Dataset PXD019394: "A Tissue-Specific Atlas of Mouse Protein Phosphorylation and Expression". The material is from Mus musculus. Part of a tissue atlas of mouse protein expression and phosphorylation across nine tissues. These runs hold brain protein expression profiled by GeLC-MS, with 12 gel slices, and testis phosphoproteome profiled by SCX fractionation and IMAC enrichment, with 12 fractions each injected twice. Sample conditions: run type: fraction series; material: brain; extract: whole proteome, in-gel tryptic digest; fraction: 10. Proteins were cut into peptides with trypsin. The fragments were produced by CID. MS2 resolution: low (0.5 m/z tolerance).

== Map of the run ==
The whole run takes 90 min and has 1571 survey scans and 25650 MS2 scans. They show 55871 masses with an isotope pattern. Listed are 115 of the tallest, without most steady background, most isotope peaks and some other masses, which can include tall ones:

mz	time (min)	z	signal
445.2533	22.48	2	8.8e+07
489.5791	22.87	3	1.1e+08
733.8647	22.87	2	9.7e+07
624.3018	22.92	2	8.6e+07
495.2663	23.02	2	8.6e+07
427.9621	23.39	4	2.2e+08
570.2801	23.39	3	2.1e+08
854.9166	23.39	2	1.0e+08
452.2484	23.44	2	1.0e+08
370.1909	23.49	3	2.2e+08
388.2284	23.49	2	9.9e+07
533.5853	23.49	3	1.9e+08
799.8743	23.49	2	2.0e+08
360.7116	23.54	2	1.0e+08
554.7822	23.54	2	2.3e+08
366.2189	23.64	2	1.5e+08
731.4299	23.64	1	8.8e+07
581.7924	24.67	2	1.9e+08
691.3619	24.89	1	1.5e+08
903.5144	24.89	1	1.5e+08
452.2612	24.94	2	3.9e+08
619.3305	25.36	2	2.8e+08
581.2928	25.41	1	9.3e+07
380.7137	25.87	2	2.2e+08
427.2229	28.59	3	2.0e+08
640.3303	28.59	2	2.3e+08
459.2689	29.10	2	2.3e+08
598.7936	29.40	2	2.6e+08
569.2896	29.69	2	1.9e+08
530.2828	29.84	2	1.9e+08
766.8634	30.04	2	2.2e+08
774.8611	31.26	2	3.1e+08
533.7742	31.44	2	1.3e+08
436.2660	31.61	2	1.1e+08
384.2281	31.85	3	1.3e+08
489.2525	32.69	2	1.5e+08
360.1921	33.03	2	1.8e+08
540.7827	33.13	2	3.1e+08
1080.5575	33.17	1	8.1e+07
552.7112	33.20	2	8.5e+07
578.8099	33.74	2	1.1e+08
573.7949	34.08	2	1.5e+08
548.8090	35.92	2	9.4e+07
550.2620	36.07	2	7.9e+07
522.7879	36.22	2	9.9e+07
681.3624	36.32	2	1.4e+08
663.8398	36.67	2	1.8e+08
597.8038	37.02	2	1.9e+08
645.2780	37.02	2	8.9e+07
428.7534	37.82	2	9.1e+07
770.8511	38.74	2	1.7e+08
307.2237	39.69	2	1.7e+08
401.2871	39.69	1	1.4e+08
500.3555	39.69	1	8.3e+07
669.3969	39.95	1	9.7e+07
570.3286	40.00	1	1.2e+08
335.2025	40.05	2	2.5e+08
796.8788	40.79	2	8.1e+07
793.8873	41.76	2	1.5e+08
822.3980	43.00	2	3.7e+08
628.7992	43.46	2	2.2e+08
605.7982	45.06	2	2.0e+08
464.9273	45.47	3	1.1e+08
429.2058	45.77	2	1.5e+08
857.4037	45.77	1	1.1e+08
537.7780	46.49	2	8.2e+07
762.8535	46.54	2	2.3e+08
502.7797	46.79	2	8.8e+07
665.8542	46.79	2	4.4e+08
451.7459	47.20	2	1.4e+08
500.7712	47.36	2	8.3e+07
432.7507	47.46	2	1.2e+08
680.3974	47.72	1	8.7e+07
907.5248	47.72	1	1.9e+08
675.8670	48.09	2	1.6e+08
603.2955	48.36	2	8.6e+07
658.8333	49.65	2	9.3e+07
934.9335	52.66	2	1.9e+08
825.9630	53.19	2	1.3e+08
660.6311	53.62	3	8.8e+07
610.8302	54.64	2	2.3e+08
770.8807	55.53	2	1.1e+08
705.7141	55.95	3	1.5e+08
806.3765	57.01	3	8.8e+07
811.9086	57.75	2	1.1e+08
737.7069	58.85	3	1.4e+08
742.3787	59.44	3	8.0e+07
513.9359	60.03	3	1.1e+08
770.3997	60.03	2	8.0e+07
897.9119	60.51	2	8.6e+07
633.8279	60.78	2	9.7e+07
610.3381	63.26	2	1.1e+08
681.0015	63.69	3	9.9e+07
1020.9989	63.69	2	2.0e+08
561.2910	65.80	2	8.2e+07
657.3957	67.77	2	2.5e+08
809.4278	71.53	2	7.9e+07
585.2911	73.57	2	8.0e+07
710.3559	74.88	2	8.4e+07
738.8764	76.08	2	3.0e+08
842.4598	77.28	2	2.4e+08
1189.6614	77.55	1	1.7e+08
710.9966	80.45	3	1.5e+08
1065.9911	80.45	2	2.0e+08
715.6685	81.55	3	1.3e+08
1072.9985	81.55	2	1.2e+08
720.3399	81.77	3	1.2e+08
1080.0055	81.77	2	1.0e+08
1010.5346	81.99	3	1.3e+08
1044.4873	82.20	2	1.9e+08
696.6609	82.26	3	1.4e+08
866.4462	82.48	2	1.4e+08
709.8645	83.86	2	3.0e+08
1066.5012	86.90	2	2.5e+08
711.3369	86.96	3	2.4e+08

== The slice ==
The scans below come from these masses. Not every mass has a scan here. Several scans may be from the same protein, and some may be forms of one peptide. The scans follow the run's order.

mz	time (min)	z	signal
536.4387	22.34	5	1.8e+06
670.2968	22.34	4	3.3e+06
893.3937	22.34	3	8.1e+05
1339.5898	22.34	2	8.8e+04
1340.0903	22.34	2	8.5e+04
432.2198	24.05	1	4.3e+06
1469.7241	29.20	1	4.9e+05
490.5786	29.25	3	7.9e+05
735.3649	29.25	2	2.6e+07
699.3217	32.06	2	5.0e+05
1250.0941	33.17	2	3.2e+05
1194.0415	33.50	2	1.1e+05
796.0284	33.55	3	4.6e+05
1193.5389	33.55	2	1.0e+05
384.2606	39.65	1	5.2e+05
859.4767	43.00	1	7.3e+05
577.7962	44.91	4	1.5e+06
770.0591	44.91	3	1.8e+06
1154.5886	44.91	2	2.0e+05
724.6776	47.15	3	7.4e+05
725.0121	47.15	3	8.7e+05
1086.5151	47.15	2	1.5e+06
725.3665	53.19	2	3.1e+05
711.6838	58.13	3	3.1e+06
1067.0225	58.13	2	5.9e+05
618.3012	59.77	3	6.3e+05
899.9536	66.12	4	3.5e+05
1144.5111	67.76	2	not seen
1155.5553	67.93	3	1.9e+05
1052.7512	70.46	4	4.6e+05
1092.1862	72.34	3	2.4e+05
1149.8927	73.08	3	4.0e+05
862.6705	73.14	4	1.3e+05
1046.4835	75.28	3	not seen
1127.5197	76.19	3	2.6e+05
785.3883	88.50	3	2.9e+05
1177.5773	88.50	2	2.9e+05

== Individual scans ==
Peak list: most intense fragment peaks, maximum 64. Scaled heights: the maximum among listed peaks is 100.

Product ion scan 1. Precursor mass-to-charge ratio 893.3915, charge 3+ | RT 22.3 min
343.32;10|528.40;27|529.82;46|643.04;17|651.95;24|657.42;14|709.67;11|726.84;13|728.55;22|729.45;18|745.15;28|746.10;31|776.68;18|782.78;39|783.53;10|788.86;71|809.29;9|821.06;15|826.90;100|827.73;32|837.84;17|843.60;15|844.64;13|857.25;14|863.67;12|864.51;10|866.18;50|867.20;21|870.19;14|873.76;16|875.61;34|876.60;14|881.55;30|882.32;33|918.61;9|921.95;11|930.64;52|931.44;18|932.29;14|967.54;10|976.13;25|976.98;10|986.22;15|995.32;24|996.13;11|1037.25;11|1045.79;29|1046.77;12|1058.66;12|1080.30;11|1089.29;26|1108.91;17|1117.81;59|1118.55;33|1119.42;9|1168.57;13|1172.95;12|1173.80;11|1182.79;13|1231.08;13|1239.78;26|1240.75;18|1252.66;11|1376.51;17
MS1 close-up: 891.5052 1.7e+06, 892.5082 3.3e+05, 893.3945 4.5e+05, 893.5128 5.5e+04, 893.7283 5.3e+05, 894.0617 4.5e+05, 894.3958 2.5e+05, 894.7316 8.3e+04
Sequences that fit: {"AEDEGSTEEGGKADEDKSDAEGKPAR": "99%"}
Source protein: Transcription elongation factor A protein-like 5 (Tceal5, Q8CCT4)
What each peak is: y3 (343.32) | y5 (528.40) | y10++ (529.82) | y12++ (651.95) | y6 (657.42) | y13++ (709.67) | y7 (728.55) | y14++ (745.15) | y15++ (809.29) | y24+++ (826.90) | y16++ (837.84) | y8 (843.60) | y17++ (866.18) | b18++ (918.61) | y9 or y18++ (930.64) | b19++ (976.13) | y19++ (995.32) | y20++ (1045.79) | y10 (1058.66) | y21++ (1089.29) | y22++ (1117.81) | b23++ (1168.57) | y24++ (1239.78) | b25++ (1252.66) | b14 (1376.51)

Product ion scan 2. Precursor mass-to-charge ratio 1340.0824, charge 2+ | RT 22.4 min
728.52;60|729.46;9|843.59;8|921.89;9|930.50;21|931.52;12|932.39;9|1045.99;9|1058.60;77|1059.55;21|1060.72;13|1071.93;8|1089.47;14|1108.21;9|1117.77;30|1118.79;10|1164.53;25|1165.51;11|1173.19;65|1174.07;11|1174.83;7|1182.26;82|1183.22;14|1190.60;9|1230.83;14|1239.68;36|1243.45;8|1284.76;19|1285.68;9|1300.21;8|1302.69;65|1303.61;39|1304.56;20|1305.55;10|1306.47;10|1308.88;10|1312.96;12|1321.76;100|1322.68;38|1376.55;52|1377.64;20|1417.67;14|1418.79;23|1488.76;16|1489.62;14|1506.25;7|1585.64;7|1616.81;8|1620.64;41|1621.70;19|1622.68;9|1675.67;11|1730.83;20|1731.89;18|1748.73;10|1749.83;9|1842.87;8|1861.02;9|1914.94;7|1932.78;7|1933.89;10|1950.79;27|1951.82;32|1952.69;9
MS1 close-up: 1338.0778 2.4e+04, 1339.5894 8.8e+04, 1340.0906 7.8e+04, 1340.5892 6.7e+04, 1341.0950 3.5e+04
Sequences that fit: {"AEDEGSTEEGGKADEDKSDAEGKPAR selected as M+1": "99%"}
Source protein: Transcription elongation factor A protein-like 5 (Tceal5, Q8CCT4)
What each peak is: y7 (728.52) | y7 M+1 (729.46) | y8 (843.59) | y9 (930.50) | y9 M+1 (931.52) | y10 (1058.60) | y10 M+1 (1059.55) | y22++ (1117.77) | y23-H2O++ (1173.19) | y23++ (1182.26) | b12 (1190.60) | y24++ (1239.68) | y12 (1302.69) | y12 M+1 (1303.61) | b14 (1376.55) | b14 M+1 (1377.64) | y13 (1417.67) | y14 (1488.76) | y14 M+1 (1489.62) | y15 (1616.81) | b16 (1620.64) | b16 M+1 (1621.70) | y17 (1730.83) | y17 M+1 (1731.89) | b17 (1748.73) | b17 M+1 (1749.83) | y18-NH3 (1842.87) | b19-H2O (1932.78) | b19 (1950.79) | b19 M+1 (1951.82)

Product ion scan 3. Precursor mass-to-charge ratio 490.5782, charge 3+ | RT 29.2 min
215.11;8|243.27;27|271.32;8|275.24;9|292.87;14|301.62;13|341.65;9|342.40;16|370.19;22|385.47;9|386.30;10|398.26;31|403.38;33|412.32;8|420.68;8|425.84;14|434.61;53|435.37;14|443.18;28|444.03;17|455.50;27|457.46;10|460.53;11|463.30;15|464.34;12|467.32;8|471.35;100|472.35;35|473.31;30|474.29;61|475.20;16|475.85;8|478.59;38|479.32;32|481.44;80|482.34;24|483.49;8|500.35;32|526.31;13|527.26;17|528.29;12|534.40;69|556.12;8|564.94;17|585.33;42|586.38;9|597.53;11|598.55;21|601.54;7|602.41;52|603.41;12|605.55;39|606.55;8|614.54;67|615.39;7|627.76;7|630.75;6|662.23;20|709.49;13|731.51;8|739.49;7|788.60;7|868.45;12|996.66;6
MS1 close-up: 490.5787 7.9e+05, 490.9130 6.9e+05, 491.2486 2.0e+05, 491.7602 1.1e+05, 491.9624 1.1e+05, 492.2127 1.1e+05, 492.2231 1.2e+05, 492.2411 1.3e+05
Sequences that fit: {"LEVEGGPGEQAQQK": "99%"}
Source protein: Transcription elongation factor A protein-like 5 (Tceal5, Q8CCT4)
What each peak is: b2 (243.27) | y2 (275.24) | b7++ (341.65) | b8++ (370.19) | y3 (403.38) | b9-H2O++ (425.84) | y8++ (443.18) | b4 (471.35) | b4 M+1 (472.35) | y4 (474.29) | y4 M+1 (475.20) | y10++ (500.35) | b11++ (534.40) | y11++ (564.94) | b6 (585.33) | b6 M+1 (586.38) | b12++ (598.55) | y5 (602.41) | y5 M+1 (603.41) | y12++ (614.54) | y6 (731.51) | b8 (739.49) | y7 (788.60) | b9 (868.45) | b10 (996.66)

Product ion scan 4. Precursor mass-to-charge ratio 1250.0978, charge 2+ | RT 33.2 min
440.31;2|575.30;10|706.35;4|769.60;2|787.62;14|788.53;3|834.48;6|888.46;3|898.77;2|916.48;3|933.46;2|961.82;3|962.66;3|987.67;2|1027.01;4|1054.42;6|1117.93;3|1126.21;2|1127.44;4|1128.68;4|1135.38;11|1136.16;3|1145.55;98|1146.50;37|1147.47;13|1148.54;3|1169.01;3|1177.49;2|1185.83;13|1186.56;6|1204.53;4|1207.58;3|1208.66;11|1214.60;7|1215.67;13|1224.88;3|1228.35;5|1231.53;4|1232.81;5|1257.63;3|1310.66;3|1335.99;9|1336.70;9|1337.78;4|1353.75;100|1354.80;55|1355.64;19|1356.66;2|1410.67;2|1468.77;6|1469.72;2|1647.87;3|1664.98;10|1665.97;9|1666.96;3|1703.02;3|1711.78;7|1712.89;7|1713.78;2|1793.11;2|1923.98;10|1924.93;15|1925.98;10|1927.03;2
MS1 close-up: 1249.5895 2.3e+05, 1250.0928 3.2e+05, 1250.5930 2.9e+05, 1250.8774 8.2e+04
Sequences that fit: {"GGDMSEEKPVDPAPTTVPDGENKK selected as M+1": "90%"}
Source protein: Thioredoxin-related transmembrane protein 2 (Tmx2, Q9D710)
What each peak is: y5 (575.30) | b7 (706.35) | y7-H2O (769.60) | y7 (787.62) | y7 M+1 (788.53) | b8 (834.48) | y18++ (961.82) | y9 (987.67) | b11-H2O (1127.44) | b11-NH3 (1128.68) | y21++ (1135.38) | b11 (1145.55) | b11 M+1 (1146.50) | y11 (1185.83) | a12 (1214.60) | y13-H2O (1335.99) | y13-NH3 (1336.70) | y13-NH3 M+1 (1337.78) | y13 (1353.75) | y13 M+1 (1354.80) | b14 (1410.67) | y14 (1468.77) | y14 M+1 (1469.72) | y16-NH3 (1647.87) | y16 (1664.98) | y16 M+1 (1665.97) | b17 (1711.78) | b17 M+1 (1712.89) | y17 (1793.11) | b19 (1923.98)

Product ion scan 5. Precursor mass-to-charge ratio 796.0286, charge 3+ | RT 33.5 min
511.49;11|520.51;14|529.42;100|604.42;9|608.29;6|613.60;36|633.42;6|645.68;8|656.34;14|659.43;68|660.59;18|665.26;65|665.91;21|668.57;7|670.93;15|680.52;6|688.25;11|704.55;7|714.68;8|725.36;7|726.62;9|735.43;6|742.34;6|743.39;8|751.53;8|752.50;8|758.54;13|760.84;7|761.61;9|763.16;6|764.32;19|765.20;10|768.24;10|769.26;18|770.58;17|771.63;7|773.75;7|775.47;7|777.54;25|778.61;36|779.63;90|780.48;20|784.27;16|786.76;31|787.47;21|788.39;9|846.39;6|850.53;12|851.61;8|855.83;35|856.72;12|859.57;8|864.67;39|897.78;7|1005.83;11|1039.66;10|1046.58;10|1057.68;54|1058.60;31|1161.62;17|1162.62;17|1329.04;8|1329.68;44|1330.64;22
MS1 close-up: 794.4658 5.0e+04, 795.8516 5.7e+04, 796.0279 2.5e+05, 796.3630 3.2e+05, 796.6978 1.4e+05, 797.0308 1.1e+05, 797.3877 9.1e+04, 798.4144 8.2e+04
Sequences that fit: {"GGDM(ox)SEEKPVDPAPTTVPDGENK": "90%"}
Source protein: Thioredoxin-related transmembrane protein 2 (Tmx2, Q9D710)
What each peak is: y10++ (529.42) | y12-H2O++ (604.42) | y12++ (613.60) | y6 (659.43) | y6 M+1 (660.59) | b13++ (665.26) | y13++ or y19+++ (670.93) | y7 (758.54) | b15++ (764.32) | y15++ (769.26) | b8 (850.53) | b8 M+1 (851.61) | y8 (859.57) | b17++ (864.67) | y17++ (897.78) | y19++ (1005.83) | y10-H2O (1039.66) | b10 (1046.58) | y10 (1057.68) | y10 M+1 (1058.60) | b11 (1161.62) | b13 (1329.68) | b13 M+1 (1330.64)

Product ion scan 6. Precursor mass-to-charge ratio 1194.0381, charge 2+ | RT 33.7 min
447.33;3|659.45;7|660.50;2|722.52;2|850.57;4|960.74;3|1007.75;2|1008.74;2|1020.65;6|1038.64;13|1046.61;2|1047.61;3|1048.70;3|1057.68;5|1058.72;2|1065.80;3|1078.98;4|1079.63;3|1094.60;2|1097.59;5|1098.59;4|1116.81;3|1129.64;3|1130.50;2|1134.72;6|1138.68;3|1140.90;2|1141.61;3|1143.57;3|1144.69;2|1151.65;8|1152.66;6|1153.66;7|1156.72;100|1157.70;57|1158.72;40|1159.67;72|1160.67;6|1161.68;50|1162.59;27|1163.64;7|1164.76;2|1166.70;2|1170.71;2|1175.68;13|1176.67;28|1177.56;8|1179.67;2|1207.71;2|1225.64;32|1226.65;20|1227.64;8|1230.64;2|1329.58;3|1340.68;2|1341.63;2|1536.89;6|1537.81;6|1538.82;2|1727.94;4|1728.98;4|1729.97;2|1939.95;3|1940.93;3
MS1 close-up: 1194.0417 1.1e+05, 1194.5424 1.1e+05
Sequences that fit: {"GGDM(ox)SEEKPVDPAPTTVPDGENK selected as M+1": "90%"}
Source protein: Thioredoxin-related transmembrane protein 2 (Tmx2, Q9D710)
What each peak is: y4 (447.33) | y6 (659.45) | y6 M+1 (660.50) | b8 (850.57) | y9 (960.74) | b10 (1046.61) | y10 (1057.68) | y10 M+1 (1058.72) | b11-H2O (1143.57) | b11 (1161.68) | b11 M+1 (1162.59) | y12-H2O (1207.71) | y12 (1225.64) | y12 M+1 (1226.65) | b13 (1329.58) | y15 (1536.89) | y15 M+1 (1537.81) | b17 (1727.94) | b17 M+1 (1728.98) | b19 (1939.95) | b19 M+1 (1940.93)

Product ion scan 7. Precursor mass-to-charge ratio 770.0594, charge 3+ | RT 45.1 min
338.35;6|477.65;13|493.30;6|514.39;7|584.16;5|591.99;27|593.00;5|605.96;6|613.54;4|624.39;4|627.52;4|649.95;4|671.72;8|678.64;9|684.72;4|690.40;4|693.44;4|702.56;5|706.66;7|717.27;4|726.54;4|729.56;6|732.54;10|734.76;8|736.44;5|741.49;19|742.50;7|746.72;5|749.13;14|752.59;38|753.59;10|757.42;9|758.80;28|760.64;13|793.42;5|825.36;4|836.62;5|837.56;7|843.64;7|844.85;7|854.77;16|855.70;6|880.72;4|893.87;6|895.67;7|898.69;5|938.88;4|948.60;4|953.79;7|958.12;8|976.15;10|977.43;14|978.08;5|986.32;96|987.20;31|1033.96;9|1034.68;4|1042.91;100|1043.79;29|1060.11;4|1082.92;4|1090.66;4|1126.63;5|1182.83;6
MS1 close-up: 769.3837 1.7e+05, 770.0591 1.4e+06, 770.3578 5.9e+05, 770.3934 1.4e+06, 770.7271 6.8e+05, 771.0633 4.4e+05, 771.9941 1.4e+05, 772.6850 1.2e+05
Sequences that fit: {"SHLGQNSSSLN(deam)GGDVINLRPNK": "90%"}
Source protein: Ras-related protein Rab-23 (Rab23, P35288)
What each peak is: b3 (338.35) | y8++ (477.65) | y4 (514.39) | y11++ (591.99) | y5 (627.52) | b14++ (678.64) | y6 (741.49) | y6 M+1 (742.50) | y7 (854.77) | y7 M+1 (855.70) | y8 (953.79) | b19++ (976.15) | y19-H2O++ (977.43) | y19++ (986.32) | y20-H2O++ (1033.96) | y20++ (1042.91) | b11 (1126.63) | y11 (1182.83)

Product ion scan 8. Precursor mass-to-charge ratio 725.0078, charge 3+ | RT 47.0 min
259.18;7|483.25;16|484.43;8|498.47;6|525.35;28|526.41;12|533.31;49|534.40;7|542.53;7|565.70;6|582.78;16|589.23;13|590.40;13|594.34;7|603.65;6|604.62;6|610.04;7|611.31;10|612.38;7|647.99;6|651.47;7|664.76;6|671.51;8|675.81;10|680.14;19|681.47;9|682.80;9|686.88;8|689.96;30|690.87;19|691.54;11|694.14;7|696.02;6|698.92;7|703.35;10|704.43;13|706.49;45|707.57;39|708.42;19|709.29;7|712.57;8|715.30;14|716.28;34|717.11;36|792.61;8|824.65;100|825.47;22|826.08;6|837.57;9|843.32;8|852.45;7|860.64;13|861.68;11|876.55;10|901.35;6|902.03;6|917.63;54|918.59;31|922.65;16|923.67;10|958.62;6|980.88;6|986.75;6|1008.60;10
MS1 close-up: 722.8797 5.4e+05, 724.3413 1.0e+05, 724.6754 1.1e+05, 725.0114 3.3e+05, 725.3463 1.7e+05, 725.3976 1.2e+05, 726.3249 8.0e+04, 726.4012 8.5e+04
Sequences that fit: {"VTGAPVPAVSEPQDGDDFQ(deam)SR": "35%", "VTGAPVPAVSEPQDGDDFQSR selected as M+1": "20%"}
Source protein: Small ribosomal subunit protein uS2m (Mrps2, Q924T2), if the peptide is right
What each peak is for the leading candidate: b6 (525.35) | b6 M+1 (526.41) | y11++ (647.99) | y12++ (691.54) | b15++ (703.35) | b9 (792.61) | y15++ (824.65) | y18++ (958.62) | b11 (1008.60)

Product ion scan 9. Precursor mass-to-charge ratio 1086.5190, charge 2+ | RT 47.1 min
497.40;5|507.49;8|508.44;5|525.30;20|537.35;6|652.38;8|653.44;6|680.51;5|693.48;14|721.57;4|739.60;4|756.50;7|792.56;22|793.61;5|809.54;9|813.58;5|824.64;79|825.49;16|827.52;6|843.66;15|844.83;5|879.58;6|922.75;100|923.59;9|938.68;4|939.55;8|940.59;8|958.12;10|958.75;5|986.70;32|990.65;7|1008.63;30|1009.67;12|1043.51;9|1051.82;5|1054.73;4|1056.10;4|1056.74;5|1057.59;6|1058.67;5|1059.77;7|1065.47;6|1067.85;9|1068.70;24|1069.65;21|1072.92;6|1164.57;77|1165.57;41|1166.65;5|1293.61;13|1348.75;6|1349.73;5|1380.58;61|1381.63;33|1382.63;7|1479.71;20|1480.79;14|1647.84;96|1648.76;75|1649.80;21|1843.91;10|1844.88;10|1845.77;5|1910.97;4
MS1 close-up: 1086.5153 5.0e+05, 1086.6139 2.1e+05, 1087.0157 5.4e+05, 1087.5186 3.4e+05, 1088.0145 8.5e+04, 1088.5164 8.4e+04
Sequences that fit: {"VTGAPVPAVSEPQDGDDFQSR": "99%"}
Source protein: Small ribosomal subunit protein uS2m (Mrps2, Q924T2)
What each peak is: a6 (497.40) | b6-H2O (507.49) | b6 (525.30) | y4 (537.35) | y5 (652.38) | b8 (693.48) | b9 (792.56) | b9 M+1 (793.61) | y15++ (824.64) | b10 (879.58) | y17++ (922.75) | y8 (939.55) | y18++ (958.12) | y19++ (986.70) | b11-H2O (990.65) | b11 (1008.63) | b11 M+1 (1009.67) | y10 (1164.57) | y10 M+1 (1165.57) | y11 (1293.61) | b14 (1348.75) | b14 M+1 (1349.73) | y12 (1380.58) | y12 M+1 (1381.63) | y13 (1479.71) | y13 M+1 (1480.79) | y15 (1647.84) | y15 M+1 (1648.76) | y17 (1843.91) | y17 M+1 (1844.88) | b19 (1910.97)

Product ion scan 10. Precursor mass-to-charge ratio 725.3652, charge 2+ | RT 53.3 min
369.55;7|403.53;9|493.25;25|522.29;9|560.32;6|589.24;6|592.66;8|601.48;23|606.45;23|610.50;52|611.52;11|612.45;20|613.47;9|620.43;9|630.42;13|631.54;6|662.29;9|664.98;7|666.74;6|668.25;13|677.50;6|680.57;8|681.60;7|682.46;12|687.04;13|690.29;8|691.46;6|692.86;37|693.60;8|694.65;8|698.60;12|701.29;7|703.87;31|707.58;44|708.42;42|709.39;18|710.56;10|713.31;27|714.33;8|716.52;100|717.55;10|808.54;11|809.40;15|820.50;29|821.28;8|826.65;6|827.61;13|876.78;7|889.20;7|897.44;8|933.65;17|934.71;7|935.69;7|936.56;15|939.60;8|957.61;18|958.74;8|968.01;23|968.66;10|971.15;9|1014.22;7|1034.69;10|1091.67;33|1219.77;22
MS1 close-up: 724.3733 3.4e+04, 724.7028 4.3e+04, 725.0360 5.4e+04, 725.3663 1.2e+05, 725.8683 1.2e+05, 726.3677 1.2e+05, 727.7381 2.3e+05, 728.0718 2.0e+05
Sequences that fit: {"TEQGTLTLLC(cam)DAK": "99%"}
Source protein: Elongator complex protein 6 (Elp6, Q8BK75)
What each peak is: y4 (493.25) | y5 (606.45) | y11++ (610.50) | b6-H2O (612.45) | b6-H2O M+1 (613.47) | b6 (630.42) | b6 M+1 (631.54) | prec-H2O++ (716.52) | y7 (820.50) | b8-H2O (826.65) | y8 (933.65) | y8 M+1 (934.71) | b9-H2O (939.60) | b9 (957.61) | b9 M+1 (958.74) | y9 (1034.69) | y10 (1091.67) | y11 (1219.77)

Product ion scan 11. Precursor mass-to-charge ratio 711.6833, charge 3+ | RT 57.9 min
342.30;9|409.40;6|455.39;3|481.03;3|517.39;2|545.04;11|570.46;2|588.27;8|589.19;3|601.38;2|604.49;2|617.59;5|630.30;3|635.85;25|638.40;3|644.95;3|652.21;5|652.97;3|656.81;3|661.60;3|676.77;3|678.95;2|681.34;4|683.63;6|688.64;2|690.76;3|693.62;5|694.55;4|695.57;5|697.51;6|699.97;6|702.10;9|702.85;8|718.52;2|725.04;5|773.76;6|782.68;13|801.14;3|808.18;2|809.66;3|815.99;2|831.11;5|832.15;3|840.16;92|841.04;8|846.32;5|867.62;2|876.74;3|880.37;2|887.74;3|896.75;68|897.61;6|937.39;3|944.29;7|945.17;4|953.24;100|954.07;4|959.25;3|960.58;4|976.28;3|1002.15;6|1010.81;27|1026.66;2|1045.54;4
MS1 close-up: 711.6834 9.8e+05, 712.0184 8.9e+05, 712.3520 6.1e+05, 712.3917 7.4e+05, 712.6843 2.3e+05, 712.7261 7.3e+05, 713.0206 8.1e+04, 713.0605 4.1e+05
Sequences that fit: {"IDLLDDSC(cam)IKNEEAEGLAK": "99%"}
Source protein: Ras-related protein Rab-23 (Rab23, P35288)
What each peak is: b3 (342.30) | b4 (455.39) | y5 (517.39) | y10++ (545.04) | y6 (588.27) | y6 M+1 (589.19) | y14++ (782.68) | y15++ (840.16) | y16++ (896.75) | y17++ (953.24) | y9 (960.58) | y18++ (1010.81) | b9 (1045.54)

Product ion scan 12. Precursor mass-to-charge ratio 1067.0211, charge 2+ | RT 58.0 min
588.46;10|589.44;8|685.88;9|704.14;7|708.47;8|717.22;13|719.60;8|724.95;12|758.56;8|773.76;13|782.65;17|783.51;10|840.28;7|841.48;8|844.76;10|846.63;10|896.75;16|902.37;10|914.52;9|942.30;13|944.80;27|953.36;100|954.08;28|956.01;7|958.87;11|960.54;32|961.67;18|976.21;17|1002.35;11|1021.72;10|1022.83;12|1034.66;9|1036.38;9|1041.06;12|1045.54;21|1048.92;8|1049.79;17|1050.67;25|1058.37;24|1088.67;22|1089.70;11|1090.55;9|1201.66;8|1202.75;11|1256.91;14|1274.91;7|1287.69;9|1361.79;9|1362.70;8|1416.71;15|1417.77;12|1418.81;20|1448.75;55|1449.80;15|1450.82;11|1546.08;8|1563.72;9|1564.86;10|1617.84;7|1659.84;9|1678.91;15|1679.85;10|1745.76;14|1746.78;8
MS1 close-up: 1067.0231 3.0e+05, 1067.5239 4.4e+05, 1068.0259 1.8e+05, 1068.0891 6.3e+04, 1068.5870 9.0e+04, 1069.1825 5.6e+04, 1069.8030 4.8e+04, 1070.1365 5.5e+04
The same neutral mass as scan 11, at another charge and at about the same time. Shared peaks include that scan's b9, y6, y9, y14++, y15++, y16++ and y17++.
Sequences that fit: {"IDLLDDSC(cam)IKNEEAEGLAK": "99%"}
Source protein: Ras-related protein Rab-23 (Rab23, P35288)
What each peak is: y6 (588.46) | y7 (717.22) | y13++ (724.95) | y14++ (782.65) | y15++ (840.28) | y8 (846.63) | y16++ (896.75) | b8-H2O (914.52) | y17++ (953.36) | y9 (960.54) | y9 M+1 (961.67) | b9 (1045.54) | prec-H2O++ (1058.37) | y10 (1088.67) | y10 M+1 (1089.70) | y11 (1201.66) | b11 (1287.69) | y12 (1361.79) | y12 M+1 (1362.70) | b12 (1416.71) | b12 M+1 (1417.77) | y13 (1448.75) | y13 M+1 (1449.80) | y14 (1563.72) | y14 M+1 (1564.86) | y15 (1678.91) | y15 M+1 (1679.85) | b15 (1745.76) | b15 M+1 (1746.78)

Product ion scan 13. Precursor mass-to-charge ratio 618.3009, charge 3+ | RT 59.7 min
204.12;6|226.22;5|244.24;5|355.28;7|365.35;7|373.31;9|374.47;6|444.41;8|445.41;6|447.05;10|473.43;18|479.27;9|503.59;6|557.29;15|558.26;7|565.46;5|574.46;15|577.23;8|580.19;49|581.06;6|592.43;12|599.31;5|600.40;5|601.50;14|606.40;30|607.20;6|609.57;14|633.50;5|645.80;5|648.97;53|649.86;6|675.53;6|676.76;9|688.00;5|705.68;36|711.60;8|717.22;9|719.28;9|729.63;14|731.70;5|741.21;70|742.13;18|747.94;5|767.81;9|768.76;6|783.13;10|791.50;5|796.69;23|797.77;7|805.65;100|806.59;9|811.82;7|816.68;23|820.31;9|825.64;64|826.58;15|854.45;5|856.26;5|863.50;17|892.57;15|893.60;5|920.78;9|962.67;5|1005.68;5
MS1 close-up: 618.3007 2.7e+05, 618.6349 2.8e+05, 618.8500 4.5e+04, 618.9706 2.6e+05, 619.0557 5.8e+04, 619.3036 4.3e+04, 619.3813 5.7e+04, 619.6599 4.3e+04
Sequences that fit: {"DKEALGSFIYHLC(cam)N(deam)GK": "99%"}
Source protein: Integral membrane protein 2C (Itm2c, Q91VK4)
What each peak is: y2 (204.12) | b2-H2O (226.22) | b2 (244.24) | b3-H2O (355.28) | y6++ (365.35) | b3 (373.31) | b4 (444.41) | y7++ (447.05) | y4 (479.27) | y8++ (503.59) | b5 (557.29) | b5 M+1 (558.26) | y9++ (577.23) | y15+++ (580.19) | y5 (592.43) | y11++ (648.97) | b12++ (688.00) | y12++ (705.68) | y13++ (741.21) | b13++ (767.81) | y14-H2O++ (796.69) | y14++ (805.65) | b14-H2O++ (816.68) | b14++ (825.64) | y7 (892.57) | y7 M+1 (893.60) | y8 (1005.68)

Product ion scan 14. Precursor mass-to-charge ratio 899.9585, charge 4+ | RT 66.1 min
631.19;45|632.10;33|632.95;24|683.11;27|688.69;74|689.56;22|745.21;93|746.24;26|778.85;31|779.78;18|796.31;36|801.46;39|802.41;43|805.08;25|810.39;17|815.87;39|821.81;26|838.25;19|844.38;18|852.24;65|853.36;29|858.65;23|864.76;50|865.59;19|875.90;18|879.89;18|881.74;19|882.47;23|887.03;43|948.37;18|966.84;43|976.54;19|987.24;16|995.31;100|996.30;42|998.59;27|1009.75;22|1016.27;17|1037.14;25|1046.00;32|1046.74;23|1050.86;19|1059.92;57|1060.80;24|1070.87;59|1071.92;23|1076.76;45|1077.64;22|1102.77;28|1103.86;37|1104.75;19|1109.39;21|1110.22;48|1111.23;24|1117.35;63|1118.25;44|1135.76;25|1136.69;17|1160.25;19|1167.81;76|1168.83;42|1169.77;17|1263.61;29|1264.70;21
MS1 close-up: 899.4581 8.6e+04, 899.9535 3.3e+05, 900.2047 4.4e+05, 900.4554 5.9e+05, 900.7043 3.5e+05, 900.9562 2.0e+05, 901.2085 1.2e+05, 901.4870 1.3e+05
Sequences that fit: {"GNVVALVHDTEGATDEGNDTLLN(deam)GLSHQSHLILR": "35%"}
Source protein: Elongator complex protein 6 (Elp6, Q8BK75), if the peptide is right
What each peak is: b14++ (683.11) | y20+++ or y13++ (745.21) | y21+++ (778.85) | b16++ (805.08) | y24+++ (864.76) | y17++ (966.84) | y18++ (995.31) | b20++ (998.59) | y19++ (1059.92) | y30+++ (1076.76) | y20++ (1117.35) | b11 or b33-H2O+++ (1135.76) | y21++ (1167.81) | b13 (1263.61) | b13 M+1 (1264.70)

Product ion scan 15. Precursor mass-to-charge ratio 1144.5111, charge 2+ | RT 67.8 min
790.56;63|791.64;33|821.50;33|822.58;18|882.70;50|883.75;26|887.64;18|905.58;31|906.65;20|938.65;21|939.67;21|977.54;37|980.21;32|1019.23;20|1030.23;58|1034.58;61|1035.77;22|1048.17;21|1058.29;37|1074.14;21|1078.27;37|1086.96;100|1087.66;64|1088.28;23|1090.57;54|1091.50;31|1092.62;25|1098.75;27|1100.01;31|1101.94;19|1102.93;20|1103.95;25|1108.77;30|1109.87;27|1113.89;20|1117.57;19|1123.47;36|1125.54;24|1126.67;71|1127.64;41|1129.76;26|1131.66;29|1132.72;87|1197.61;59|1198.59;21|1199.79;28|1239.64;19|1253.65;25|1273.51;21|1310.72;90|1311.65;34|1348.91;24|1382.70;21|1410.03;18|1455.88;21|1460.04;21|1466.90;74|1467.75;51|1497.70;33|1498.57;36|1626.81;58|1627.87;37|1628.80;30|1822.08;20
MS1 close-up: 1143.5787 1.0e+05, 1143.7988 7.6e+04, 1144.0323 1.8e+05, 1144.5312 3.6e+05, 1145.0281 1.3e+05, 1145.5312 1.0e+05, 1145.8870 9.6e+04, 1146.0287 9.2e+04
Sequences that fit: {"DNFFHC(cam)GVLYEDSLSSQIR selected as M+1": "65%", "DNFFHC(cam)GVLYEDSLSSQ(deam)IR": "10%"}
Source protein: Integral membrane protein 2C (Itm2c, Q91VK4), if the peptide is right
What each peak is for the leading candidate: y7 (790.56) | y7 M+1 (791.64) | b6 (821.50) | b6 M+1 (822.58) | y15++ (882.70) | y8 (905.58) | y8 M+1 (906.65) | b8 (977.54) | y9 (1034.58) | y9 M+1 (1035.77) | b9 (1090.57) | b9 M+1 (1091.50) | y10 (1197.61) | y10 M+1 (1198.59) | b10 (1253.65) | y11 (1310.72) | y11 M+1 (1311.65) | b11 (1382.70) | y13 (1466.90) | y13 M+1 (1467.75) | b12 (1497.70) | b12 M+1 (1498.57) | y14 (1626.81) | y14 M+1 (1627.87)

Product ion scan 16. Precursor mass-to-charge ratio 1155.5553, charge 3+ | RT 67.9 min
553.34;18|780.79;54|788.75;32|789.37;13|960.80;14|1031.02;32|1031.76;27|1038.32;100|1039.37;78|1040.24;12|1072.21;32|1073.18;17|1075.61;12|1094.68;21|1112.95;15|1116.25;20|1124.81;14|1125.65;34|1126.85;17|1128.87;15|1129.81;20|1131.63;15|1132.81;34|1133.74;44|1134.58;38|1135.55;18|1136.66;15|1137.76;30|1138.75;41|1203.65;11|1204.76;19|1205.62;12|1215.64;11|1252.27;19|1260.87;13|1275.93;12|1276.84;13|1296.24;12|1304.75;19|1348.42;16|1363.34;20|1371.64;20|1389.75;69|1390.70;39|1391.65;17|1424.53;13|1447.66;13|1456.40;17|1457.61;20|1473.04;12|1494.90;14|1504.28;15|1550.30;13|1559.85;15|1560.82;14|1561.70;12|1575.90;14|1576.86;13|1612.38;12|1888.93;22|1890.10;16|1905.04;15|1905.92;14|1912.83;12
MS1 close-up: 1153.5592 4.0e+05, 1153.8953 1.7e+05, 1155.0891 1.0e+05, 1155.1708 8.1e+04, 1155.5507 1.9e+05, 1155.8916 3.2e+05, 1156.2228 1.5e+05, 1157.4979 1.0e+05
Sequences that fit: {"QQLQSTFEGQEIPMTGIPM(ox)Q(deam)PVYQYPPDPK": "35%", "QQLQSTFEGQEIPM(ox)TGIPMQPVYQYPPDPK selected as M+1": "10%", "QQLQSTFEGQEIPMTGIPM(ox)QPVYQYPPDPK selected as M+1": "5%"}
Source protein: Protein shisa-4 (Shisa4, Q8CA71), if the peptide is right
What each peak is for the leading candidate: y5 (553.34) | y13++ (788.75) | y18++ (1038.32) | b20++ (1131.63) | y10 (1203.65) | y22++ (1252.27) | b12-H2O (1371.64) | b12 (1389.75) | b12 M+1 (1390.70) | b25-H2O++ (1447.66) | b17 (1888.93) | b17 M+1 (1890.10)

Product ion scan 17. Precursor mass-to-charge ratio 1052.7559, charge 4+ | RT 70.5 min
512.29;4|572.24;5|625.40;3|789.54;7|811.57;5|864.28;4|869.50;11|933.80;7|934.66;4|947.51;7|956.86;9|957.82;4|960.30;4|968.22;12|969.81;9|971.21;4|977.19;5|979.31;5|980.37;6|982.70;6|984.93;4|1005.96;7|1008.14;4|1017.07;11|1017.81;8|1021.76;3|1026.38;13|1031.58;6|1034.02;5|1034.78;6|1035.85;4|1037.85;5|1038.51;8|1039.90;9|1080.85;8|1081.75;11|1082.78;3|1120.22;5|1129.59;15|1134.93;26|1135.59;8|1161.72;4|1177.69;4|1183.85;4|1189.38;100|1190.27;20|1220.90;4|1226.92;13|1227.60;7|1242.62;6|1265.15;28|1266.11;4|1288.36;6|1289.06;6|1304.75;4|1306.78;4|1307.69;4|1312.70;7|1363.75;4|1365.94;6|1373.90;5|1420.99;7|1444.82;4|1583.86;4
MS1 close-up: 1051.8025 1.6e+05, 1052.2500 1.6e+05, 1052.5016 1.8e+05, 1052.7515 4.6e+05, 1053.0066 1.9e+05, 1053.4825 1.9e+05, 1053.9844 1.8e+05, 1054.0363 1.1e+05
Sequences that fit: {"GSQAANIYC(cam)INFNQDASLIC(cam)VSSDHGTVHIFAAEDPKR selected as M+2": "60%", "GSQAANIYC(cam)IN(deam)FNQDASLIC(cam)VSSDHGTVHIFAAEDPKR selected as M+1": "10%", "GSQAANIYC(cam)INFN(deam)QDASLIC(cam)VSSDHGTVHIFAAEDPKR selected as M+1": "10%", "GSQAAN(deam)IYC(cam)INFNQDASLIC(cam)VSSDHGTVHIFAAEDPKR selected as M+1": "5%"}
Source protein: WD repeat domain phosphoinositide-interacting protein 3 (Wdr45b, Q9CR39), if the peptide is right
What each peak is for the leading candidate: b6-NH3 (512.29) | y26+++ (956.86) | y20++ (1120.22) | y30+++ or b31-H2O+++ (1134.93) | y31+++ (1189.38) | y32+++ (1226.92)

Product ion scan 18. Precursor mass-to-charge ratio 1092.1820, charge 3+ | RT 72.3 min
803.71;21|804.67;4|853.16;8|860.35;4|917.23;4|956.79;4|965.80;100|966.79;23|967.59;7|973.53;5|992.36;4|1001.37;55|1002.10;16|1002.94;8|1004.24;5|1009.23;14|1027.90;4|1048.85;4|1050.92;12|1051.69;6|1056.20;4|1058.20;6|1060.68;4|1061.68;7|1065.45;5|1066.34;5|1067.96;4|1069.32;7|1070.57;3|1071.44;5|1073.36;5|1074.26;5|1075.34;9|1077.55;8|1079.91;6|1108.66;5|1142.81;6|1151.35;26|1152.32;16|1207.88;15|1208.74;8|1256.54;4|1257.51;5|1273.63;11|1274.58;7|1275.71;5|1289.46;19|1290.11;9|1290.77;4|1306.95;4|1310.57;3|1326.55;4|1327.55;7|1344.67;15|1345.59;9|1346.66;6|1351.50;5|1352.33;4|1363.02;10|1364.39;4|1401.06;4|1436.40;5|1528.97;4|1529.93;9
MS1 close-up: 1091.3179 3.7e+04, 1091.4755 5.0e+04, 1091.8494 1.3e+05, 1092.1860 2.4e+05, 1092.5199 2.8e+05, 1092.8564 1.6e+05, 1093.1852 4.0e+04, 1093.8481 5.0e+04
Sequences that fit: {"AM(ox)DDTFYLSNVAPQVPHLNQN(deam)AWNNLER": "25%", "AM(ox)DDTFYLSNVAPQVPHLNQNAWN(deam)NLER": "20%", "AM(ox)DDTFYLSNVAPQVPHLNQNAWNN(deam)LER": "20%", "AM(ox)DDTFYLSNVAPQVPHLN(deam)QNAWNNLER": "10%"}
Source protein: Endonuclease G, mitochondrial (Endog, O08600), if the peptide is right
What each peak is for the leading candidate: b7 (860.35) | y16++ (965.80) | b8 (973.53) | y17++ (1001.37) | y18++ (1050.92) | y20++ (1151.35) | y21++ (1207.88) | b11-NH3 (1256.54) | b11 (1273.63) | b11 M+1 (1274.58) | y22++ (1289.46) | b12-H2O (1326.55) | b12-NH3 (1327.55) | b12 (1344.67) | b12 M+1 (1345.59) | y23++ (1363.02) | y26++ (1528.97)

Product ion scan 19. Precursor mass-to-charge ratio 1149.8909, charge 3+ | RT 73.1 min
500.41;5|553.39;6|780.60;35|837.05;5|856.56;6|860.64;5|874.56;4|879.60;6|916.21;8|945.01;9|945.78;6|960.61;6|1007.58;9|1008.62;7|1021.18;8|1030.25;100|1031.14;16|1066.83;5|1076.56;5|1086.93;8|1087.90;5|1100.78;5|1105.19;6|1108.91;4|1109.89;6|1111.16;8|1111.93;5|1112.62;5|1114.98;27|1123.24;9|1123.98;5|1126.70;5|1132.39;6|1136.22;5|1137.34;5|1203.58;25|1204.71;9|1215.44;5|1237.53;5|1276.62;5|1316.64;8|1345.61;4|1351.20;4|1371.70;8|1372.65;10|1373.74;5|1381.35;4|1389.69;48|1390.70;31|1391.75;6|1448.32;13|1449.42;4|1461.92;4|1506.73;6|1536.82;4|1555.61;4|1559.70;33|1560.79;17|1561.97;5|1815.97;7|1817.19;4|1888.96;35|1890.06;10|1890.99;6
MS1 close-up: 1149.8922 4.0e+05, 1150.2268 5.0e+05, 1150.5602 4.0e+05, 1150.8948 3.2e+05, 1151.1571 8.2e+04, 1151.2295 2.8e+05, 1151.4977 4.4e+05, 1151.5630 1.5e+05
Sequences that fit: {"QQLQSTFEGQEIPMTGIPMQPVYQYPPDPK": "90%"}
Source protein: Protein shisa-4 (Shisa4, Q8CA71)
What each peak is: y5 (553.39) | y13++ (780.60) | y14++ (837.05) | y15-H2O++ (856.56) | b16-H2O++ (879.60) | y16++ (916.21) | b17++ (945.01) | y8 (1007.58) | y8 M+1 (1008.62) | y18++ (1030.25) | y19++ (1086.93) | b20++ (1123.24) | y10 (1203.58) | y10 M+1 (1204.71) | y21++ (1215.44) | b11 (1276.62) | b12-H2O (1371.70) | b12-NH3 or y24-H2O++ (1372.65) | b12 (1389.69) | b12 M+1 (1390.70) | b25++ (1448.32) | y13 (1559.70) | y13 M+1 (1560.79) | b17 (1888.96) | b17 M+1 (1890.06)

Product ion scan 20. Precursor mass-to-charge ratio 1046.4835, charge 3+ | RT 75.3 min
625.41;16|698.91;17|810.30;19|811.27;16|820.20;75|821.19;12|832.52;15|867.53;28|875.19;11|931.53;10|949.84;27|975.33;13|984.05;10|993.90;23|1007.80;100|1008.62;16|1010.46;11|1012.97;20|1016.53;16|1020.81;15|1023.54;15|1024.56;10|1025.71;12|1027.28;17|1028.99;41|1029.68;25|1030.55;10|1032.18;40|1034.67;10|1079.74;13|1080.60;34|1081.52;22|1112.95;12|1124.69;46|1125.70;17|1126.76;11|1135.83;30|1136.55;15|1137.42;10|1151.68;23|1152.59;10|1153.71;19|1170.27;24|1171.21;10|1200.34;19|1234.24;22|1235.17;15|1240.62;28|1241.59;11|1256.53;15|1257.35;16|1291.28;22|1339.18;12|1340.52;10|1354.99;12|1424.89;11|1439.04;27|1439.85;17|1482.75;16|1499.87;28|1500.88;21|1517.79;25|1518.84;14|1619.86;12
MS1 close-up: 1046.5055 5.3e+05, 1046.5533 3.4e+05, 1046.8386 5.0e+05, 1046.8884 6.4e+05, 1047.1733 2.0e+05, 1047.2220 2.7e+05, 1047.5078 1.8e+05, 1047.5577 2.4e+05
Sequences that fit: none found

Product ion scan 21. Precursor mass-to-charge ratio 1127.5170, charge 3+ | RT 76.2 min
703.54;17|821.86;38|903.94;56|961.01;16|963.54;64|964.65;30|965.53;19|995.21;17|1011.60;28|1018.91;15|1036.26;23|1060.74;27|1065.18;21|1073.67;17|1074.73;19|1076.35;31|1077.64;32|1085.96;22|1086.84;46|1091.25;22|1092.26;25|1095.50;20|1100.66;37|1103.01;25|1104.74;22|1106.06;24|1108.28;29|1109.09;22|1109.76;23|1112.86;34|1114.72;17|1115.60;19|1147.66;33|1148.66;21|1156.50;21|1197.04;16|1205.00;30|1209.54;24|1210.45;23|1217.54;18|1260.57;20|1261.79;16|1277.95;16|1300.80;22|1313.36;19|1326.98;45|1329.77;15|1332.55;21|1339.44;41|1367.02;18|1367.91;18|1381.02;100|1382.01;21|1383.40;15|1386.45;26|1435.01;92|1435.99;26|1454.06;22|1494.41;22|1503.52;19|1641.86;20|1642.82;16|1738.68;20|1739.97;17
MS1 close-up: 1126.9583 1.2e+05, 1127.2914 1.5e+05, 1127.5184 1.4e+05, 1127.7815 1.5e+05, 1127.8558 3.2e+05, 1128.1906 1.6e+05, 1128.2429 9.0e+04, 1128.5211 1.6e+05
Sequences that fit: {"FQVPSGSPC(cam)IC(cam)AFGTEPN(deam)AVIAIC(cam)ADGSYYK": "85%"}
Source protein: WD repeat domain phosphoinositide-interacting protein 3 (Wdr45b, Q9CR39)
What each peak is: b7 (703.54) | y15++ (821.86) | y8 (963.54) | y8 M+1 (964.65) | b19++ (1011.60) | b10 (1073.67) | y20++ (1074.73) | y9 (1076.35) | y10 (1147.66) | y10 M+1 (1148.66) | y11 (1260.57) | y24++ (1339.44) | y25++ (1383.40) | b16 (1738.68)

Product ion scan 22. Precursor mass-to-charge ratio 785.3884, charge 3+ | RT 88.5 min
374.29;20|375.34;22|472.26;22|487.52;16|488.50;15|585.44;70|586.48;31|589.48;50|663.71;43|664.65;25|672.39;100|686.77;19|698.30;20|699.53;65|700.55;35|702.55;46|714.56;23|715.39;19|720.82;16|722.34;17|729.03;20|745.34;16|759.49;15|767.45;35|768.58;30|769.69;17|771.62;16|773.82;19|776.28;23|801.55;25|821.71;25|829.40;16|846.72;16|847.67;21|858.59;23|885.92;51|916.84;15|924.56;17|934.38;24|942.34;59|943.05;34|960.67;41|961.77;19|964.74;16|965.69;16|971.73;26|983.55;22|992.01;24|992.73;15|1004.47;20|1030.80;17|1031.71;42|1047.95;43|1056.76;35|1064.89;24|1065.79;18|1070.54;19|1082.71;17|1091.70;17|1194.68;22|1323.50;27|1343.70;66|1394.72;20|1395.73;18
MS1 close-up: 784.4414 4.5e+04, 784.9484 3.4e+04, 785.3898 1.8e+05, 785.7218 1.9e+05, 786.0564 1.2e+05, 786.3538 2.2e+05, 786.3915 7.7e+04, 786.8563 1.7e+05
Sequences that fit: {"GWEVLESDLYAMNFNPIISR": "99%"}
Source protein: NAD(P)H dehydrogenase [quinone] 1 (Nqo1, Q64669)
What each peak is: y3 (375.34) | b4 (472.26) | y5 or b5 (585.44) | y11++ (663.71) | y6 (699.53) | y6 M+1 (700.55) | b6 (714.56) | b7 (801.55) | y7 (846.72) | b16++ (934.38) | y16++ (942.34) | y8 (960.67) | y8 M+1 (961.77) | y9 (1091.70) | b12 (1394.72) | b12 M+1 (1395.73)

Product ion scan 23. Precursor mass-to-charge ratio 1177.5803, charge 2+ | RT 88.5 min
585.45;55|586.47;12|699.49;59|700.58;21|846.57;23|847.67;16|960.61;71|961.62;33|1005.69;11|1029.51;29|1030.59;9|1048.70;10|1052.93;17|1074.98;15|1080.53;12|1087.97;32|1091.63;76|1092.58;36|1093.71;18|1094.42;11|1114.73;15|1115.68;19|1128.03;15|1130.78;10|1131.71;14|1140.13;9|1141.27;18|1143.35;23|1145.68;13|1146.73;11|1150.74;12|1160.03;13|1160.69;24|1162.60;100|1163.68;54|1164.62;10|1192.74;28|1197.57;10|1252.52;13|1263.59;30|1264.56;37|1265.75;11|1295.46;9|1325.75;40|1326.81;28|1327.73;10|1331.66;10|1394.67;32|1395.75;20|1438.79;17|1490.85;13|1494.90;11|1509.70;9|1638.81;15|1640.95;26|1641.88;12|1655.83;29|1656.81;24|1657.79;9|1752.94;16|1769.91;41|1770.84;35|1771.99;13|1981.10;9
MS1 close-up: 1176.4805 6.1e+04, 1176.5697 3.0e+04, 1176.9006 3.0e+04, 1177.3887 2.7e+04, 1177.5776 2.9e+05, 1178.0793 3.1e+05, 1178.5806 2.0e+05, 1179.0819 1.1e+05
Same neutral mass as scan 22, at another charge and at about the same time. The peaks in common include that scan's b12, y6, y7, y8 and y9.
Sequences that fit: {"GWEVLESDLYAMNFNPIISR": "99%"}
Source protein: NAD(P)H dehydrogenase [quinone] 1 (Nqo1, Q64669)
What each peak is: y5 (585.45) | y5 M+1 (586.47) | y6 (699.49) | y6 M+1 (700.58) | y7 (846.57) | y7 M+1 (847.67) | y8 (960.61) | y8 M+1 (961.62) | b9 (1029.51) | b9 M+1 (1030.59) | y9 (1091.63) | y9 M+1 (1092.58) | y10-NH3 (1145.68) | y10-NH3 M+1 (1146.73) | y10 (1162.60) | y10 M+1 (1163.68) | b10 (1192.74) | b11 (1263.59) | y11 (1325.75) | y11 M+1 (1326.81) | b12 (1394.67) | b12 M+1 (1395.75) | y12 (1438.79) | b14-NH3 (1638.81) | y14 (1640.95) | y14 M+1 (1641.88) | b14 (1655.83) | b14 M+1 (1656.81) | y15-NH3 (1752.94) | y15 (1769.91) | y15 M+1 (1770.84)

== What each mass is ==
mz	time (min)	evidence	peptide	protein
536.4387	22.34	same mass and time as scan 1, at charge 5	AEDEGSTEEGGKADEDKSDAEGKPAR	Tceal5
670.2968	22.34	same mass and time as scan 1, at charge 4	AEDEGSTEEGGKADEDKSDAEGKPAR	Tceal5
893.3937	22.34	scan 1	AEDEGSTEEGGKADEDKSDAEGKPAR	Tceal5
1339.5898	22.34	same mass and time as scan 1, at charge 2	AEDEGSTEEGGKADEDKSDAEGKPAR	Tceal5
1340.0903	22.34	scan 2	AEDEGSTEEGGKADEDKSDAEGKPAR selected as M+1	Tceal5
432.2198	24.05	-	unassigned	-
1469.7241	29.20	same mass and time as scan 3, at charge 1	LEVEGGPGEQAQQK	Tceal5
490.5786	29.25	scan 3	LEVEGGPGEQAQQK	Tceal5
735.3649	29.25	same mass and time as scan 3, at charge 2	LEVEGGPGEQAQQK	Tceal5
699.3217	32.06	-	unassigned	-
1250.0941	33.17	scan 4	GGDMSEEKPVDPAPTTVPDGENKK selected as M+1	Tmx2
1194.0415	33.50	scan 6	GGDM(ox)SEEKPVDPAPTTVPDGENK selected as M+1	Tmx2
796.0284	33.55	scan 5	GGDM(ox)SEEKPVDPAPTTVPDGENK	Tmx2
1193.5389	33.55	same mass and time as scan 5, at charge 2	GGDM(ox)SEEKPVDPAPTTVPDGENK	Tmx2
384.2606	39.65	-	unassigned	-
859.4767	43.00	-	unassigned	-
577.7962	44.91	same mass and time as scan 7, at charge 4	SHLGQNSSSLN(deam)GGDVINLRPNK	Rab23
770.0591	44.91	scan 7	SHLGQNSSSLN(deam)GGDVINLRPNK	Rab23
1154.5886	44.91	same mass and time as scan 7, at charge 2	SHLGQNSSSLN(deam)GGDVINLRPNK	Rab23
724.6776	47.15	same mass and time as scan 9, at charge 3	VTGAPVPAVSEPQDGDDFQSR	Mrps2
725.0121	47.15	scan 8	VTGAPVPAVSEPQDGDDFQ(deam)SR (only a guess)	Mrps2, if the peptide is right
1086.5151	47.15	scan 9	VTGAPVPAVSEPQDGDDFQSR	Mrps2
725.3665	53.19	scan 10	TEQGTLTLLC(cam)DAK	Elp6
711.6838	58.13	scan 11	IDLLDDSC(cam)IKNEEAEGLAK	Rab23
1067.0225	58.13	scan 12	IDLLDDSC(cam)IKNEEAEGLAK	Rab23
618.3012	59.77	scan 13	DKEALGSFIYHLC(cam)N(deam)GK	Itm2c
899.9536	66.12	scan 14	GNVVALVHDTEGATDEGNDTLLN(deam)GLSHQSHLILR (only a guess)	Elp6, if the peptide is right
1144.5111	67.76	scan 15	DNFFHC(cam)GVLYEDSLSSQIR selected as M+1 (uncertain)	Itm2c, if the peptide is right
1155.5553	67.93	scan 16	QQLQSTFEGQEIPMTGIPM(ox)Q(deam)PVYQYPPDPK (only a guess)	Shisa4, if the peptide is right
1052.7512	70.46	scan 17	GSQAANIYC(cam)INFNQDASLIC(cam)VSSDHGTVHIFAAEDPKR selected as M+2 (uncertain)	Wdr45b, if the peptide is right
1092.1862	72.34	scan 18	AM(ox)DDTFYLSNVAPQVPHLNQN(deam)AWNNLER (only a guess)	Endog, if the peptide is right
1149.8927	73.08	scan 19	QQLQSTFEGQEIPMTGIPMQPVYQYPPDPK	Shisa4
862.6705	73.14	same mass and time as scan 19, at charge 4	QQLQSTFEGQEIPMTGIPMQPVYQYPPDPK	Shisa4
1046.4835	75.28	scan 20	unassigned	-
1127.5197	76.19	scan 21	FQVPSGSPC(cam)IC(cam)AFGTEPN(deam)AVIAIC(cam)ADGSYYK	Wdr45b
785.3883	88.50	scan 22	GWEVLESDLYAMNFNPIISR	Nqo1
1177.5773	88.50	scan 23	GWEVLESDLYAMNFNPIISR	Nqo1

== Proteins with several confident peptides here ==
- Scans 1, 2 and 3: 2 peptides of Transcription elongation factor A protein-like 5 (Tceal5, Q8CCT4). These scans cover residues 18-43 and 47-60 of its 200 residues.
- Scans 4, 5 and 6: 2 peptides of Thioredoxin-related transmembrane protein 2 (Tmx2, Q9D710). These scans cover residues 270-293 of its 295 residues.
- Scans 7, 11 and 12: 2 peptides of Ras-related protein Rab-23 (Rab23, P35288). These scans cover residues 123-141 and 200-221 of its 237 residues.